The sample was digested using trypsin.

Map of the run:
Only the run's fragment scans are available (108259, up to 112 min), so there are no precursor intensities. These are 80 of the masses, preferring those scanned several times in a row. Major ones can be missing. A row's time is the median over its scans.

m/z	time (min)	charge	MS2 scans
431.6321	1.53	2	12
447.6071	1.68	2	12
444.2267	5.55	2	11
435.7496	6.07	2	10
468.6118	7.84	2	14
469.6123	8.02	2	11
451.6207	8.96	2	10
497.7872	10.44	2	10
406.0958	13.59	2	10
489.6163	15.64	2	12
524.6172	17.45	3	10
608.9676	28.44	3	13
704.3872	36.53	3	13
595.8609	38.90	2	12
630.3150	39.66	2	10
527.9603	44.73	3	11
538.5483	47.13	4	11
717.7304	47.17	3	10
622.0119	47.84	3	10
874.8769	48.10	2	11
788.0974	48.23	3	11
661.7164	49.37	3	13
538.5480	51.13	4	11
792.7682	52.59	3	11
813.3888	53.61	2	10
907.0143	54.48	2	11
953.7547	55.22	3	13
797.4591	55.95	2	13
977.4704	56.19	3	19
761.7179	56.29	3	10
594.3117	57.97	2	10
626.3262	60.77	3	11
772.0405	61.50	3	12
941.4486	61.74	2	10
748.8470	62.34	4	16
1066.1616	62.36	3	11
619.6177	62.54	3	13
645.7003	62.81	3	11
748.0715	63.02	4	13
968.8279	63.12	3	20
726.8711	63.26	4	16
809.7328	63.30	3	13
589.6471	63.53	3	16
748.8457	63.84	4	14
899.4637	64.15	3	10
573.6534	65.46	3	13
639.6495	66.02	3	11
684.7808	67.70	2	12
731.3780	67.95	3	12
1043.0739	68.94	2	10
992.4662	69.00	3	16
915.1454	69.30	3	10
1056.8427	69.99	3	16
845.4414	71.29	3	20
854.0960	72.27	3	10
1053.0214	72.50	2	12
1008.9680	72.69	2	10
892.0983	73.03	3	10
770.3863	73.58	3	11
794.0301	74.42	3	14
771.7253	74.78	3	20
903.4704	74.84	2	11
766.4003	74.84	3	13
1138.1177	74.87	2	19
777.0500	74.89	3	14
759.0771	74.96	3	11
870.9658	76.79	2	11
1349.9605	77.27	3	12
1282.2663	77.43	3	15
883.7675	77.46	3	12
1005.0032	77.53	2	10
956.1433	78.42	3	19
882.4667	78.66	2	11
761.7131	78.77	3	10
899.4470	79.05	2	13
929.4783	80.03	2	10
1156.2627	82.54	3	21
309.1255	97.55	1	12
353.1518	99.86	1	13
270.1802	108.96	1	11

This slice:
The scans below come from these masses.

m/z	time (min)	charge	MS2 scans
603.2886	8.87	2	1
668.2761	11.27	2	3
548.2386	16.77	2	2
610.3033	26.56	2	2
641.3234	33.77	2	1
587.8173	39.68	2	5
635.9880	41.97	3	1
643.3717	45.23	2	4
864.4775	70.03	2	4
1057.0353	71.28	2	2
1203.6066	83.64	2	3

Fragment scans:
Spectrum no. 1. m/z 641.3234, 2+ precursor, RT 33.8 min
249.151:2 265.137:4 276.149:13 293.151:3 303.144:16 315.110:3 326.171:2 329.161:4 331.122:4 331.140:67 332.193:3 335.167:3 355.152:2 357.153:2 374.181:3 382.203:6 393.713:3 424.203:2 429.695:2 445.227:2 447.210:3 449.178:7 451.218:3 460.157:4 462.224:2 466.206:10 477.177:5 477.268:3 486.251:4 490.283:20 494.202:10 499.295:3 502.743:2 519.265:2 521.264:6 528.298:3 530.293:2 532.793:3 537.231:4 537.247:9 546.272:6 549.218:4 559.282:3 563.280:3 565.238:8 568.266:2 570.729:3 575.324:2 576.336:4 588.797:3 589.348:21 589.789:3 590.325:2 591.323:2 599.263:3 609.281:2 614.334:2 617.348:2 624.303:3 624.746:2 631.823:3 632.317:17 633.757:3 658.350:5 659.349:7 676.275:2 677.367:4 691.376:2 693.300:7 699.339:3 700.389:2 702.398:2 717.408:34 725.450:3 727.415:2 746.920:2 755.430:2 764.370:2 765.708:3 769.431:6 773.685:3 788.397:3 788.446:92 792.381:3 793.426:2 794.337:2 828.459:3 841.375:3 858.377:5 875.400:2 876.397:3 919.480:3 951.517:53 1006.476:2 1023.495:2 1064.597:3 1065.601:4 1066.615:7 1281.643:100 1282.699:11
Assigned peaks: 276.149 = y(2) +EK; 490.283 = y(4) +TI; 589.348 = y(5) +V; 717.408 = y(6) +Q; 788.446 = y(7) +A; 951.517 = y(8) +Y; 1064.597 = y(9) +L; 532.793 = y(9)²⁺; 331.140 = b(3) +C(+57.02)GL; 494.202 = b(4) +Y; 565.238 = b(5) +A; 693.300 = b(6) +Q; 792.381 = b(7) +V; 1006.476 = b(9) +TI; 700.389 = y(6)-NH3; 676.275 = b(6)-NH3; 875.400 = b(8)-H2O; 876.397 = b(8)-NH3; 303.144 = a(3); 466.206 = a(4); 537.247 = a(5); 764.370 = a(7); 632.317 = p-H2O²⁺; 1281.643 = p
Leading candidate: C(+57.02)GLYAQVTIEK 0.99

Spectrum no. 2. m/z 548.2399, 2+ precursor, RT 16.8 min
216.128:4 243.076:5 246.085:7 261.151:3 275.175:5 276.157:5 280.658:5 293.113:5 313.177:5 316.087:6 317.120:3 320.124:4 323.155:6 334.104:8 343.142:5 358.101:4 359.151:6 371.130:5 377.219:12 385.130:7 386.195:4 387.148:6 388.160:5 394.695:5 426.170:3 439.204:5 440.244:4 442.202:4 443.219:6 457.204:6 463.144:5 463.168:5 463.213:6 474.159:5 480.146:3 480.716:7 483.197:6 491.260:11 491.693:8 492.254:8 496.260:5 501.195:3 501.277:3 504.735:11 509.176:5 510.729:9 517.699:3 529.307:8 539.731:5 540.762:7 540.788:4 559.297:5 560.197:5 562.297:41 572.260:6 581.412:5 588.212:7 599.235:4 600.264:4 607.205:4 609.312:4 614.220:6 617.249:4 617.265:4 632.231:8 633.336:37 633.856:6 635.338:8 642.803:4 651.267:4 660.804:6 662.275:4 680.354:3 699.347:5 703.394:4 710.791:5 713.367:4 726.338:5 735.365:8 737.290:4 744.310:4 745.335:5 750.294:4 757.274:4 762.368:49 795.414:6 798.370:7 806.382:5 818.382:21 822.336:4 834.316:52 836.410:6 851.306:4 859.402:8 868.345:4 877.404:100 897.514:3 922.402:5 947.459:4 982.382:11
Assigned peaks: 377.219 = y(3) +MVK; 491.260 = y(4) +N; 562.297 = y(5) +A; 633.336 = y(6) +A; 762.368 = y(7) +E; 877.404 = y(8) +D; 439.204 = y(8)²⁺; 334.104 = b(3) +SMD; 463.144 = b(4) +E; 539.731 = p-NH3²⁺; 387.148 = internal-DEAA; 388.160 = internal-AANM
Leading candidate: SMDEAANMVK 0.99

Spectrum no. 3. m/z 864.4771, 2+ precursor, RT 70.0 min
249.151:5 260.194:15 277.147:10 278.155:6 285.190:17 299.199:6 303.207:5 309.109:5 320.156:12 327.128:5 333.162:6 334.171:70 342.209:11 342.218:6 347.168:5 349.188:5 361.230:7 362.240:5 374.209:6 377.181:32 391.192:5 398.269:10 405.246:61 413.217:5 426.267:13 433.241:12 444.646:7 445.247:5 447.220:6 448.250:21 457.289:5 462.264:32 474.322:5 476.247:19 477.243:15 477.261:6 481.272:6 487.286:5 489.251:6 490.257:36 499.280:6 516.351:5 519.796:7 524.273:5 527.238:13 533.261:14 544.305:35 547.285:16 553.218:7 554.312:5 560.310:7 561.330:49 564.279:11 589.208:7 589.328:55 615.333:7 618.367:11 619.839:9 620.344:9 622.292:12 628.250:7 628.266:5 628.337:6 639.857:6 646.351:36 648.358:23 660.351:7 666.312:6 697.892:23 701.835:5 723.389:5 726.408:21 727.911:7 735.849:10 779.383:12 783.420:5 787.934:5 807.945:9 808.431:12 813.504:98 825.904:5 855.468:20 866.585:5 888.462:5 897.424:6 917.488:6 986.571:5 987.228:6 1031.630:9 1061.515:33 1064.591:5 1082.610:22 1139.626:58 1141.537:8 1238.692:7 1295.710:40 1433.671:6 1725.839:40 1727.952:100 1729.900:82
Assigned peaks: 260.194 = y(2) +LK; 474.322 = y(4) +LT; 813.504 = y(7) +PEL; 1082.610 = y(10) +PGD; 1139.626 = y(11) +G; 1238.692 = y(12) +V; 619.839 = y(12)²⁺; 1295.710 = y(13) +G; 648.358 = y(13)²⁺; 697.892 = y(14)²⁺ +V; 726.408 = y(15)²⁺ +G; 807.945 = y(16)²⁺ +Y; 277.147 = b(2) +LY; 334.171 = b(3) +G; 433.241 = b(4) +V; 490.257 = b(5) +G; 589.328 = b(6) +V; 646.351 = b(7) +G; 1141.537 = b(12); 1064.591 = y(10)-H2O; 639.857 = y(13)-NH3²⁺; 628.337 = b(7)-H2O; 897.424 = b(10)-H2O; 405.246 = a(4); 462.264 = a(5); 855.468 = p-H2O²⁺; 1727.952 = p; 320.156 = internal-YGV; 327.128 = internal-GPGD; 377.181 = internal-YGVG; 554.312 = internal-PELLT; 620.344 = y(12)²⁺ M+1
Leading candidate: LYGVGVGPGDPELLTLK 0.98

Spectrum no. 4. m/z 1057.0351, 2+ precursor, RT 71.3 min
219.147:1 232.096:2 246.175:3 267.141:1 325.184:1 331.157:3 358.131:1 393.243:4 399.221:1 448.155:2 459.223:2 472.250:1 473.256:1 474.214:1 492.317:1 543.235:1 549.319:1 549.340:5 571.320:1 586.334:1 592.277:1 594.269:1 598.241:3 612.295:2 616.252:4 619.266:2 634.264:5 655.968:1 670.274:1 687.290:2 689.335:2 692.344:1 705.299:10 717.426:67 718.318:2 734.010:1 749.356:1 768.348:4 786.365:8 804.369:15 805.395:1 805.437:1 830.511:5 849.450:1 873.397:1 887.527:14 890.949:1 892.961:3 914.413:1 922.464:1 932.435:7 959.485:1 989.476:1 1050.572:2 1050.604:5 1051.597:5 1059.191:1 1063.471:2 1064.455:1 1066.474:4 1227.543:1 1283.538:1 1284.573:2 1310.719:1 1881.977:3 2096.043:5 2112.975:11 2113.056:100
Assigned peaks: 393.243 = y(3) +FVK; 492.317 = y(4) +V; 549.340 = y(5) +G; 717.426 = y(7) +PA; 830.511 = y(8) +I; 887.527 = y(9) +G; 1050.604 = y(10) +Y; 1881.977 = y(18); 232.096 = b(3) +GSS; 331.157 = b(4) +V; 634.264 = b(7) +SSE; 705.299 = b(8) +A; 804.369 = b(9) +V; 932.435 = b(10) +Q; 1063.471 = b(11) +M; 1283.538 = b(13) +YG; 616.252 = b(7)-H2O; 687.290 = b(8)-H2O; 786.365 = b(9)-H2O; 914.413 = b(10)-H2O; 2113.056 = p; 325.184 = internal-PAGV; 472.250 = internal-PAGVF; 571.320 = internal-PAGVFV
Leading candidate: GSSVSSEAVQMYGIPAGVFVK 0.99

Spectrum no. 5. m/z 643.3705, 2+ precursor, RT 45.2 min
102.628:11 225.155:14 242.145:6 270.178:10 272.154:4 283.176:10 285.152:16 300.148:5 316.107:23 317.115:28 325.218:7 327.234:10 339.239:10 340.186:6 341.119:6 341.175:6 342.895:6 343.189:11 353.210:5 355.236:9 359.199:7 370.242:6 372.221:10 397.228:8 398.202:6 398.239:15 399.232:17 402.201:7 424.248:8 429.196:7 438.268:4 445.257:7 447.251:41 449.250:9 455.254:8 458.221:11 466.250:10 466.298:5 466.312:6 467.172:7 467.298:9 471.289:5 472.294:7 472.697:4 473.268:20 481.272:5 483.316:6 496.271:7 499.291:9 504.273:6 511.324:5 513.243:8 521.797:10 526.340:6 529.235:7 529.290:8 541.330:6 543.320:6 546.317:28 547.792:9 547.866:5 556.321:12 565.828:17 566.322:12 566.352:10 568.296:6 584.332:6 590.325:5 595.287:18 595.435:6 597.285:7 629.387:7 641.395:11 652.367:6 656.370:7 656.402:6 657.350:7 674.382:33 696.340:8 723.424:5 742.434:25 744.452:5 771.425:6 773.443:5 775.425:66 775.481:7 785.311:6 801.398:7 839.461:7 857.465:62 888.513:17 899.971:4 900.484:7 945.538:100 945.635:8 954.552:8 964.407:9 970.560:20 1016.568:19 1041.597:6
Assigned peaks: 447.251 = y(4); 546.317 = y(5) +V; 674.382 = y(6) +Q; 775.425 = y(7) +T; 888.513 = y(8) +L; 945.538 = y(9) +G; 473.268 = y(9)²⁺; 1016.568 = y(10) +A; 270.178 = b(3) +GVL; 398.239 = b(5) +AG; 511.324 = b(6) +L; 343.189 = y(3)-NH3; 529.290 = y(5)-NH3; 656.370 = y(6)-H2O; 657.350 = y(6)-NH3; 556.321 = y(11)-H2O²⁺; 370.242 = a(5)
Leading candidate: GVLAGLTQVSNVK 0.99
Probably mixed in: DEALDTGLLNPK (2+), giving 429.196 = b(4); 471.289 = y(4); 641.395 = y(6); 857.465 = y(8)

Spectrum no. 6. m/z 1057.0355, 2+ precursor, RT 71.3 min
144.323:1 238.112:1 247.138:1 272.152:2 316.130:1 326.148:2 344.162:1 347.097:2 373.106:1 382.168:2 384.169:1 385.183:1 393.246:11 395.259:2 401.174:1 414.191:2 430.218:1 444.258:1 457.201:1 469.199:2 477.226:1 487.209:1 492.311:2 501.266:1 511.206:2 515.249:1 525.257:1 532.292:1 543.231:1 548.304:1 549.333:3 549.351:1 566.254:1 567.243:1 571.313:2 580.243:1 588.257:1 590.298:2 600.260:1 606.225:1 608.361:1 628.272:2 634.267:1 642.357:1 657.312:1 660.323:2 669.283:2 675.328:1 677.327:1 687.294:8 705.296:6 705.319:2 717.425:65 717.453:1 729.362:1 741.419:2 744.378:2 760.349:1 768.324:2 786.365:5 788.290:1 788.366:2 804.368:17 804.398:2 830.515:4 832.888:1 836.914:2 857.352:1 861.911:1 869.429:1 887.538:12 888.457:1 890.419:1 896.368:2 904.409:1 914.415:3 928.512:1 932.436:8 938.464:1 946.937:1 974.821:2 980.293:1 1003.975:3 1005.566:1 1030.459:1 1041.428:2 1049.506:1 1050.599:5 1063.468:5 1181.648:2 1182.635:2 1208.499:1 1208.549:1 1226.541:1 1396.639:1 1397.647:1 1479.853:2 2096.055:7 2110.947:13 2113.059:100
Same precursor as scan 4 and at about the same time. Recurring here: scan 4's b(11), y(3), y(4), y(5), y(7), y(8), y(9) and y(10).
Assigned peaks: 393.246 = y(3) +FVK; 492.311 = y(4) +V; 549.333 = y(5) +G; 717.425 = y(7) +PA; 830.515 = y(8) +I; 887.538 = y(9) +G; 1050.599 = y(10) +Y; 1181.648 = y(11) +M; 634.267 = b(7); 705.296 = b(8) +A; 804.368 = b(9) +V; 932.436 = b(10) +Q; 1063.468 = b(11) +M; 1226.541 = b(12) +Y; 1396.639 = b(14) +GI; 487.209 = b(6)-H2O; 687.294 = b(8)-H2O; 786.365 = b(9)-H2O; 914.415 = b(10)-H2O; 1208.549 = b(12)-H2O; 2113.059 = p; 1397.647 = b(14) M+1
Leading candidate: GSSVSSEAVQMYGIPAGVFVK 0.99

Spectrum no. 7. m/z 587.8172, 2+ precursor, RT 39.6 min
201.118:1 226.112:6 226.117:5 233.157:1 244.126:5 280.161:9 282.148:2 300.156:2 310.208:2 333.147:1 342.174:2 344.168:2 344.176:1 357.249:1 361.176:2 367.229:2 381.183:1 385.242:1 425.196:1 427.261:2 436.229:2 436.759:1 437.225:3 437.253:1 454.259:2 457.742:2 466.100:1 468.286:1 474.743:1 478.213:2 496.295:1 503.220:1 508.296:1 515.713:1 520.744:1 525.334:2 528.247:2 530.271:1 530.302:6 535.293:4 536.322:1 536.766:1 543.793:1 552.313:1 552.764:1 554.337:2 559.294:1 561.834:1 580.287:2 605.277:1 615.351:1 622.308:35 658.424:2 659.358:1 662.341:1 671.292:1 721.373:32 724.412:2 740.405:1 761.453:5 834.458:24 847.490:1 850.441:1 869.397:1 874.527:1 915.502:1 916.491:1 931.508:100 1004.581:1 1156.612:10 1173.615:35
Assigned peaks: 436.229 = y(3) +FNR; 622.308 = y(4) +W; 721.373 = y(5) +V; 834.458 = y(6) +L; 931.508 = y(7) +P; 530.302 = y(8)²⁺ +K; 244.126 = b(2) +DK; 454.259 = b(4) +PL; 605.277 = y(4)-NH3; 457.742 = y(7)-NH3²⁺; 226.117 = b(2)-H2O; 310.208 = internal-PLV
Leading candidate: DKPLVWFNR 0.99

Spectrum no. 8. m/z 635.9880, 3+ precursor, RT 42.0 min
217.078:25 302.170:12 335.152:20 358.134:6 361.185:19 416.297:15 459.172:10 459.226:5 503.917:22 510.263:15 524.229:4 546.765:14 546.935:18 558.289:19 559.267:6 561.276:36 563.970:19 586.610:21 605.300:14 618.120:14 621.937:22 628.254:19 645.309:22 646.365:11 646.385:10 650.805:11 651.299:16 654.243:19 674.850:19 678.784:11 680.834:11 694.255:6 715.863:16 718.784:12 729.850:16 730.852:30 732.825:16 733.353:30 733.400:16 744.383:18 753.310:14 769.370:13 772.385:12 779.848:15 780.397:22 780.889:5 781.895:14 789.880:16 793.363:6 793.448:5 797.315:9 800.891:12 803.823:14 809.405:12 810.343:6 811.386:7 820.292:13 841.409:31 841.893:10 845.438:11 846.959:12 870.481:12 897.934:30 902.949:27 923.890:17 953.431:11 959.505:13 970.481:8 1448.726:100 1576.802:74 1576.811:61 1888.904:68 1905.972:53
Assigned peaks: 646.385 = y(6); 733.400 = y(7) +S; 870.481 = y(8) +H; 1448.726 = y(13); 1576.802 = y(14) +Q; 845.438 = y(15)²⁺ +I; 902.949 = y(16)²⁺ +D; 217.078 = b(2) +TD; 559.267 = b(5) +IQT; 715.863 = b(13)²⁺; 780.397 = y(14)-NH3²⁺; 769.370 = b(7)-NH3; 302.170 = a(3)
Leading candidate: TDIQTNLYSHSIGDTIK 0.99

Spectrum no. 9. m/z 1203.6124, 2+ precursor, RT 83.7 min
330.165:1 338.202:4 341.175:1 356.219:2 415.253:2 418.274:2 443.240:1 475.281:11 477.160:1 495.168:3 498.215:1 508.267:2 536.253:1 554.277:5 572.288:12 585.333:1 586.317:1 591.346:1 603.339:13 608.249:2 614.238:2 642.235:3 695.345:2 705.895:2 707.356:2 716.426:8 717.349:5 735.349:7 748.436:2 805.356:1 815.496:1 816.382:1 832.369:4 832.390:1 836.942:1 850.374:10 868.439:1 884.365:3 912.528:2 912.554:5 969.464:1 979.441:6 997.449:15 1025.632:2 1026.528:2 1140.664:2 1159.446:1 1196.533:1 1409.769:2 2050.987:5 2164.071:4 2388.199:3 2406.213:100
Assigned peaks: 418.274 = y(4); 475.281 = y(5) +G; 603.339 = y(6) +Q; 716.426 = y(7) +I; 815.496 = y(8) +V; 912.554 = y(9) +P; 1025.632 = y(10) +I; 1140.664 = y(11) +D; 1409.769 = y(14) +PGD; 2050.987 = y(19); 2164.071 = y(20) +L; 356.219 = b(3) +ELL; 572.288 = b(5) +SE; 735.349 = b(6) +Y; 850.374 = b(7) +D; 997.449 = b(8) +F; 585.333 = y(6)-H2O; 586.317 = y(6)-NH3; 338.202 = b(3)-H2O; 554.277 = b(5)-H2O; 717.349 = b(6)-H2O; 832.369 = b(7)-H2O; 979.441 = b(8)-H2O; 707.356 = a(6); 2406.213 = p; 330.165 = internal-LSE; 495.168 = internal-SEYD; 498.215 = internal-PGDDI
Leading candidate: ELLSEYDFPGDDIPVIQGSALK 0.90

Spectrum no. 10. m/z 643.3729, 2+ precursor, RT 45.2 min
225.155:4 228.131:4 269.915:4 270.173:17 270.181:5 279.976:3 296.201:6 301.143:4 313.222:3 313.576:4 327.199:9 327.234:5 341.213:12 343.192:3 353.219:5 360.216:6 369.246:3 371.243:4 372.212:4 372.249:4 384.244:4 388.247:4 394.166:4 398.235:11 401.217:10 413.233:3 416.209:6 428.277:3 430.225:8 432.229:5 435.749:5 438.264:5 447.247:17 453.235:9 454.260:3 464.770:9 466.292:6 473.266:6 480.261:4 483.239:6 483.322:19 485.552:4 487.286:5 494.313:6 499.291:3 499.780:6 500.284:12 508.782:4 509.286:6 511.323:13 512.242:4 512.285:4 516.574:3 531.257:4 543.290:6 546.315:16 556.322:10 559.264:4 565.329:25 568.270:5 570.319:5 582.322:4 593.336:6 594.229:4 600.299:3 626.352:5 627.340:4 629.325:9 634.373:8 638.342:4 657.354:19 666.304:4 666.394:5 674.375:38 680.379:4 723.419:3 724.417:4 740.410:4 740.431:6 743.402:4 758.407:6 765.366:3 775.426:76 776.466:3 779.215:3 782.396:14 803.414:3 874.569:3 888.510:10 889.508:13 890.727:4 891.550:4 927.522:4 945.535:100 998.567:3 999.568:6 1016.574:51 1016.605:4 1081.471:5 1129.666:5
Same precursor as scan 5 and at about the same time. The peaks in common include scan 5's y(4), y(5), y(6), y(7), y(8), y(9), y(9)²⁺ and y(10).
Assigned peaks: 360.216 = y(3) +NVK; 447.247 = y(4) +S; 546.315 = y(5) +V; 674.375 = y(6) +Q; 775.426 = y(7) +T; 888.510 = y(8) +L; 945.535 = y(9) +G; 473.266 = y(9)²⁺; 1016.574 = y(10) +A; 508.782 = y(10)²⁺; 1129.666 = y(11) +L; 565.329 = y(11)²⁺; 270.181 = b(3) +GVL; 341.213 = b(4) +A; 398.235 = b(5) +G; 511.323 = b(6) +L; 740.431 = b(8) +TQ; 343.192 = y(3)-NH3; 430.225 = y(4)-NH3; 657.354 = y(6)-NH3; 758.407 = y(7)-NH3; 435.749 = y(8)-H2O²⁺; 927.522 = y(9)-H2O; 998.567 = y(10)-H2O; 499.780 = y(10)-H2O²⁺; 500.284 = y(10)-NH3²⁺; 556.322 = y(11)-H2O²⁺; 313.222 = a(4); 634.373 = p-H2O²⁺; 228.131 = internal-QV; 416.209 = internal-TQVS; 509.286 = y(10)²⁺ M+1
Leading candidate: GVLAGLTQVSNVK 0.99

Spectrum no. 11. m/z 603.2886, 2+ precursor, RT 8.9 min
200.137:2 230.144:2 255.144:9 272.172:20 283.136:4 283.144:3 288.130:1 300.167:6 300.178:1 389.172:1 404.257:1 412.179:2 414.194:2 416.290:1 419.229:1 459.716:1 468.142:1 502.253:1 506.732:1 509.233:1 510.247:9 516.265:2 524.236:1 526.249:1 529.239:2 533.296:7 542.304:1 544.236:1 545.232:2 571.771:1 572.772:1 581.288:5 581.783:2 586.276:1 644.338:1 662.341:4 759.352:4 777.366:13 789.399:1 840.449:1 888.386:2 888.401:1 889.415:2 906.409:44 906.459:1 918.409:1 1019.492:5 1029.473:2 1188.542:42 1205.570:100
Assigned peaks: 404.257 = y(3) +TKR; 533.296 = y(4) +E; 662.341 = y(5) +E; 777.366 = y(6) +D; 906.409 = y(7) +E; 1019.492 = y(8) +I; 510.247 = y(8)²⁺; 300.167 = b(2) +WI; 544.236 = b(4) +ED; 644.338 = y(5)-H2O; 759.352 = y(6)-H2O; 888.401 = y(7)-H2O; 272.172 = a(2); 1205.570 = p
Leading candidate: WIEDEETKR 0.99

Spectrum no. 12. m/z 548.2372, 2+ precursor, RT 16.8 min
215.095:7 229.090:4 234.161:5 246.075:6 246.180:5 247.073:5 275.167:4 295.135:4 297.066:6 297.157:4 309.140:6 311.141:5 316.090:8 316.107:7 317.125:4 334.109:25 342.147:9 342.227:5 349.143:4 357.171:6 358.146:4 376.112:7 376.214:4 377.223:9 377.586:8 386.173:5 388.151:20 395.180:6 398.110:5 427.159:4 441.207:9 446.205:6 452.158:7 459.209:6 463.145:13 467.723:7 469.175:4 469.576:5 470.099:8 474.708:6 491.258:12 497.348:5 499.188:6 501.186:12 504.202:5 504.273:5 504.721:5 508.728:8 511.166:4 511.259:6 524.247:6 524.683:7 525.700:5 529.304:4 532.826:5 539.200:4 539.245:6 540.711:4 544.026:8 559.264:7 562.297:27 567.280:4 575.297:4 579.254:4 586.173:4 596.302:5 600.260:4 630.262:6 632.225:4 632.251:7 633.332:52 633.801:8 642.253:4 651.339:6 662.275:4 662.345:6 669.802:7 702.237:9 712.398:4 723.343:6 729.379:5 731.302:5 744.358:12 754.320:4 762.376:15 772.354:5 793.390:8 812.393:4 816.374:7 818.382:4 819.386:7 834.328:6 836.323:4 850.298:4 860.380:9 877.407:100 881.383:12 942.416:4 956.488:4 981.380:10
Same precursor as scan 2 and at about the same time. The peaks in common include scan 2's b(3), b(4), y(3), y(4), y(5), y(6), y(7) and y(8).
Assigned peaks: 246.180 = y(2) +VK; 377.223 = y(3) +M; 491.258 = y(4) +N; 562.297 = y(5) +A; 633.332 = y(6) +A; 762.376 = y(7) +E; 877.407 = y(8) +D; 504.721 = y(9)²⁺ +M; 334.109 = b(3) +SMD; 463.145 = b(4) +E; 850.298 = b(8); 744.358 = y(7)-H2O; 860.380 = y(8)-NH3; 316.090 = b(3)-H2O; 702.237 = b(7)-NH3; 317.125 = internal-ANM; 376.112 = internal-MDE
Leading candidate: SMDEAANMVK 0.99

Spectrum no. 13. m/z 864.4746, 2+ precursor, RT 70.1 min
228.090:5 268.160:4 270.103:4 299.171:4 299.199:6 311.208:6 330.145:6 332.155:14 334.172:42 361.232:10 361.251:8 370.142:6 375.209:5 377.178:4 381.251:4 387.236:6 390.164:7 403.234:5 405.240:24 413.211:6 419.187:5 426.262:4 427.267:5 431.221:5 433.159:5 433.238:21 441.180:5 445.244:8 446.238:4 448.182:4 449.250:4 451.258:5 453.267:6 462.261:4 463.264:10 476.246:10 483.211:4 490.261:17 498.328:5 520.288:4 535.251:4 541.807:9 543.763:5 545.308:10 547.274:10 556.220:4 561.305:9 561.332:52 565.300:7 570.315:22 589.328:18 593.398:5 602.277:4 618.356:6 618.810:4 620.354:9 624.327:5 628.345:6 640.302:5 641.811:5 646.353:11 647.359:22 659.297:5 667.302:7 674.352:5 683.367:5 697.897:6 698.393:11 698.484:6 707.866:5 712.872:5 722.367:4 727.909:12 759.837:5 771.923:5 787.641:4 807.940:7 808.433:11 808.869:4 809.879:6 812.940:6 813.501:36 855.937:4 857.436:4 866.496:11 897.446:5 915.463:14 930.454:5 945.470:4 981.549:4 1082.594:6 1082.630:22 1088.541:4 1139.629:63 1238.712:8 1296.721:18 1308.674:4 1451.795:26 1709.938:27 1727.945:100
Same precursor as scan 3 and at about the same time. Shared peaks include scan 3's b(6), b(7), y(7), y(10), y(11), y(12), y(14)²⁺ and y(16)²⁺.
Assigned peaks: 361.251 = y(3) +TLK; 813.501 = y(7); 1082.594 = y(10) +PGD; 541.807 = y(10)²⁺; 1139.629 = y(11) +G; 570.315 = y(11)²⁺; 1238.712 = y(12) +V; 697.897 = y(14)²⁺ +VG; 1451.795 = y(15) +G; 807.940 = y(16)²⁺ +Y; 334.172 = b(3) +LYG; 433.238 = b(4) +V; 490.261 = b(5) +G; 589.328 = b(6) +V; 646.353 = b(7) +G; 915.463 = b(10) +PGD; 561.305 = y(11)-H2O²⁺; 628.345 = b(7)-H2O; 897.446 = b(10)-H2O; 561.332 = a(6); 618.356 = a(7); 1727.945 = p; 377.178 = internal-YGVG; 453.267 = internal-PELL; 698.393 = y(14)²⁺ M+1
Leading candidate: LYGVGVGPGDPELLTLK 0.98

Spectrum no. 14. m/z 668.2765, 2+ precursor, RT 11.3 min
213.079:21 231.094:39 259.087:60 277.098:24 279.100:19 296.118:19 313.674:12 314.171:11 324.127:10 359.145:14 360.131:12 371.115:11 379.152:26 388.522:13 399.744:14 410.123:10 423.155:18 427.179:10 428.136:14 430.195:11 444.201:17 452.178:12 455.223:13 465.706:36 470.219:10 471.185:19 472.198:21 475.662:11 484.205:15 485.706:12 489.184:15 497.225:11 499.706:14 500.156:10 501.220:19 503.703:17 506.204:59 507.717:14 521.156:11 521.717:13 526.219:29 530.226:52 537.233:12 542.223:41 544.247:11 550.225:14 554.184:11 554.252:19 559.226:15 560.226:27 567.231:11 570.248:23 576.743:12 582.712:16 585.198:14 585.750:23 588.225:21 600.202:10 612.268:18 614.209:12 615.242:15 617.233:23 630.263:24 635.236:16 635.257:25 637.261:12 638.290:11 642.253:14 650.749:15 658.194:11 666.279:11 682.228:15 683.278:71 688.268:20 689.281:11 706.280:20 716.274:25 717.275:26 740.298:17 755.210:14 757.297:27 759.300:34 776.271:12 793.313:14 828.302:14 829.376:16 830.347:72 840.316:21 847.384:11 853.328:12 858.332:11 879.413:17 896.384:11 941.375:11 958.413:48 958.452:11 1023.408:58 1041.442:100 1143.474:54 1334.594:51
Assigned peaks: 277.098 = y(2) +EE; 506.204 = y(4) +QT; 635.257 = y(5) +E; 706.280 = y(6) +A; 793.313 = y(7) +S; 314.171 = b(3) +ALE; 630.263 = b(6) +DNS; 830.347 = b(8) +AE; 958.413 = b(9) +Q; 259.087 = y(2)-H2O; 360.131 = y(3)-H2O; 489.184 = y(4)-NH3; 617.233 = y(5)-H2O; 688.268 = y(6)-H2O; 776.271 = y(7)-NH3; 526.219 = b(5)-NH3; 612.268 = b(6)-H2O; 941.375 = b(9)-NH3; 1041.442 = b(10)-H2O; 472.198 = internal-LEDN
Leading candidate: ALEDNSAEQTEE 0.99

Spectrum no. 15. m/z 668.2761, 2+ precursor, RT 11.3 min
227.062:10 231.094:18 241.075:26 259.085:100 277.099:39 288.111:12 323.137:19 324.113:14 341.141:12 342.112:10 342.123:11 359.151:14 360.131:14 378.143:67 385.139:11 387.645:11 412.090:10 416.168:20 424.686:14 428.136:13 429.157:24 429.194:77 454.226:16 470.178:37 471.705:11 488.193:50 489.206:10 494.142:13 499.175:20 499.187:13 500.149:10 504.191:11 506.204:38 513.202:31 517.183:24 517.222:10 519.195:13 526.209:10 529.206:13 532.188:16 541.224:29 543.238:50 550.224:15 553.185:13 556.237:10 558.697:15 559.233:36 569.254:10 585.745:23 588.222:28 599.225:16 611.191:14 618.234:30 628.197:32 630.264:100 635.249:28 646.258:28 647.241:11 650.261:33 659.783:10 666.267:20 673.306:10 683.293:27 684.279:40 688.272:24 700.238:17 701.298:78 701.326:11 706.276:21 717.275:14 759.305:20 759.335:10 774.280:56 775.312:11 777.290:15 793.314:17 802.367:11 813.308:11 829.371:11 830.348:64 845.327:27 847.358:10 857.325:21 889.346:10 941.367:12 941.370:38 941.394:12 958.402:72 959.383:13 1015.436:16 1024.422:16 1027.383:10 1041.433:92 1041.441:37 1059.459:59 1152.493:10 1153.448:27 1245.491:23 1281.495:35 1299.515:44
Same precursor as scan 14 and at about the same time. The peaks in common include scan 14's b(6), b(8), b(9), y(2), y(4), y(5), y(6) and y(7).
Assigned peaks: 277.099 = y(2) +EE; 378.143 = y(3) +T; 506.204 = y(4) +Q; 635.249 = y(5) +E; 706.276 = y(6) +A; 793.314 = y(7) +S; 429.194 = b(4); 543.238 = b(5) +N; 630.264 = b(6) +S; 701.298 = b(7) +A; 830.348 = b(8) +E; 958.402 = b(9) +Q; 1059.459 = b(10) +T; 259.085 = y(2)-H2O; 360.131 = y(3)-H2O; 488.193 = y(4)-H2O; 618.234 = y(5)-NH3; 688.272 = y(6)-H2O; 775.312 = y(7)-H2O; 889.346 = y(8)-H2O; 526.209 = b(5)-NH3; 683.293 = b(7)-H2O; 684.279 = b(7)-NH3; 813.308 = b(8)-NH3; 941.394 = b(9)-NH3; 1041.441 = b(10)-H2O; 673.306 = a(7); 341.141 = internal-EQT-H2O; 359.151 = internal-EQT
Leading candidate: ALEDNSAEQTEE 0.99

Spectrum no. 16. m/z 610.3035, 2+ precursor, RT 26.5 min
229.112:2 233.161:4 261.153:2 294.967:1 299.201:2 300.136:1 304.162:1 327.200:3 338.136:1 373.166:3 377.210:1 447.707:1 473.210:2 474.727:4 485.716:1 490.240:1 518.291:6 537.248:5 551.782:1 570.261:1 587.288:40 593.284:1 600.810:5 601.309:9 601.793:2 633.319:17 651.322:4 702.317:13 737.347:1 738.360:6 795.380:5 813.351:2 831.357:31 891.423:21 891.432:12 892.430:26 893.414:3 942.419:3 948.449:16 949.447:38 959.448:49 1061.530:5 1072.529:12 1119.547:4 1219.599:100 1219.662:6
Assigned peaks: 304.162 = y(2) +ER; 490.240 = y(3) +W; 587.288 = y(4) +P; 702.317 = y(5) +D; 831.357 = y(6) +E; 959.448 = y(7) +K; 1072.529 = y(8) +L; 261.153 = b(2) +FL; 518.291 = b(4) +KE; 633.319 = b(5) +D; 473.210 = y(3)-NH3; 570.261 = y(4)-NH3; 813.351 = y(6)-H2O; 942.419 = y(7)-NH3; 233.161 = a(2); 601.309 = p-H2O²⁺; 601.793 = p-NH3²⁺; 1219.599 = p; 373.166 = internal-KED
Leading candidate: FLKEDPWER 0.99
Probably mixed in: VGIGPGSIC(+57.02)TTR (2+), giving 327.200 = b(4); 377.210 = y(3); 891.423 = y(8); 948.449 = y(9); 1061.530 = y(10)

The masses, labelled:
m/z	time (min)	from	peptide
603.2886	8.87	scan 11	WIEDEETKR
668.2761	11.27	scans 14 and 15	ALEDNSAEQTEE
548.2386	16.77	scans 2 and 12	SMDEAANMVK
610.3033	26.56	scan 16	FLKEDPWER
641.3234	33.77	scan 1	C(+57.02)GLYAQVTIEK
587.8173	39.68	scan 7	DKPLVWFNR
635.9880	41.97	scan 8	TDIQTNLYSHSIGDTIK
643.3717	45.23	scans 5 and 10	GVLAGLTQVSNVK
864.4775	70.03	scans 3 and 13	LYGVGVGPGDPELLTLK
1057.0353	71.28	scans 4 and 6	GSSVSSEAVQMYGIPAGVFVK
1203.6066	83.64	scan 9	ELLSEYDFPGDDIPVIQGSALK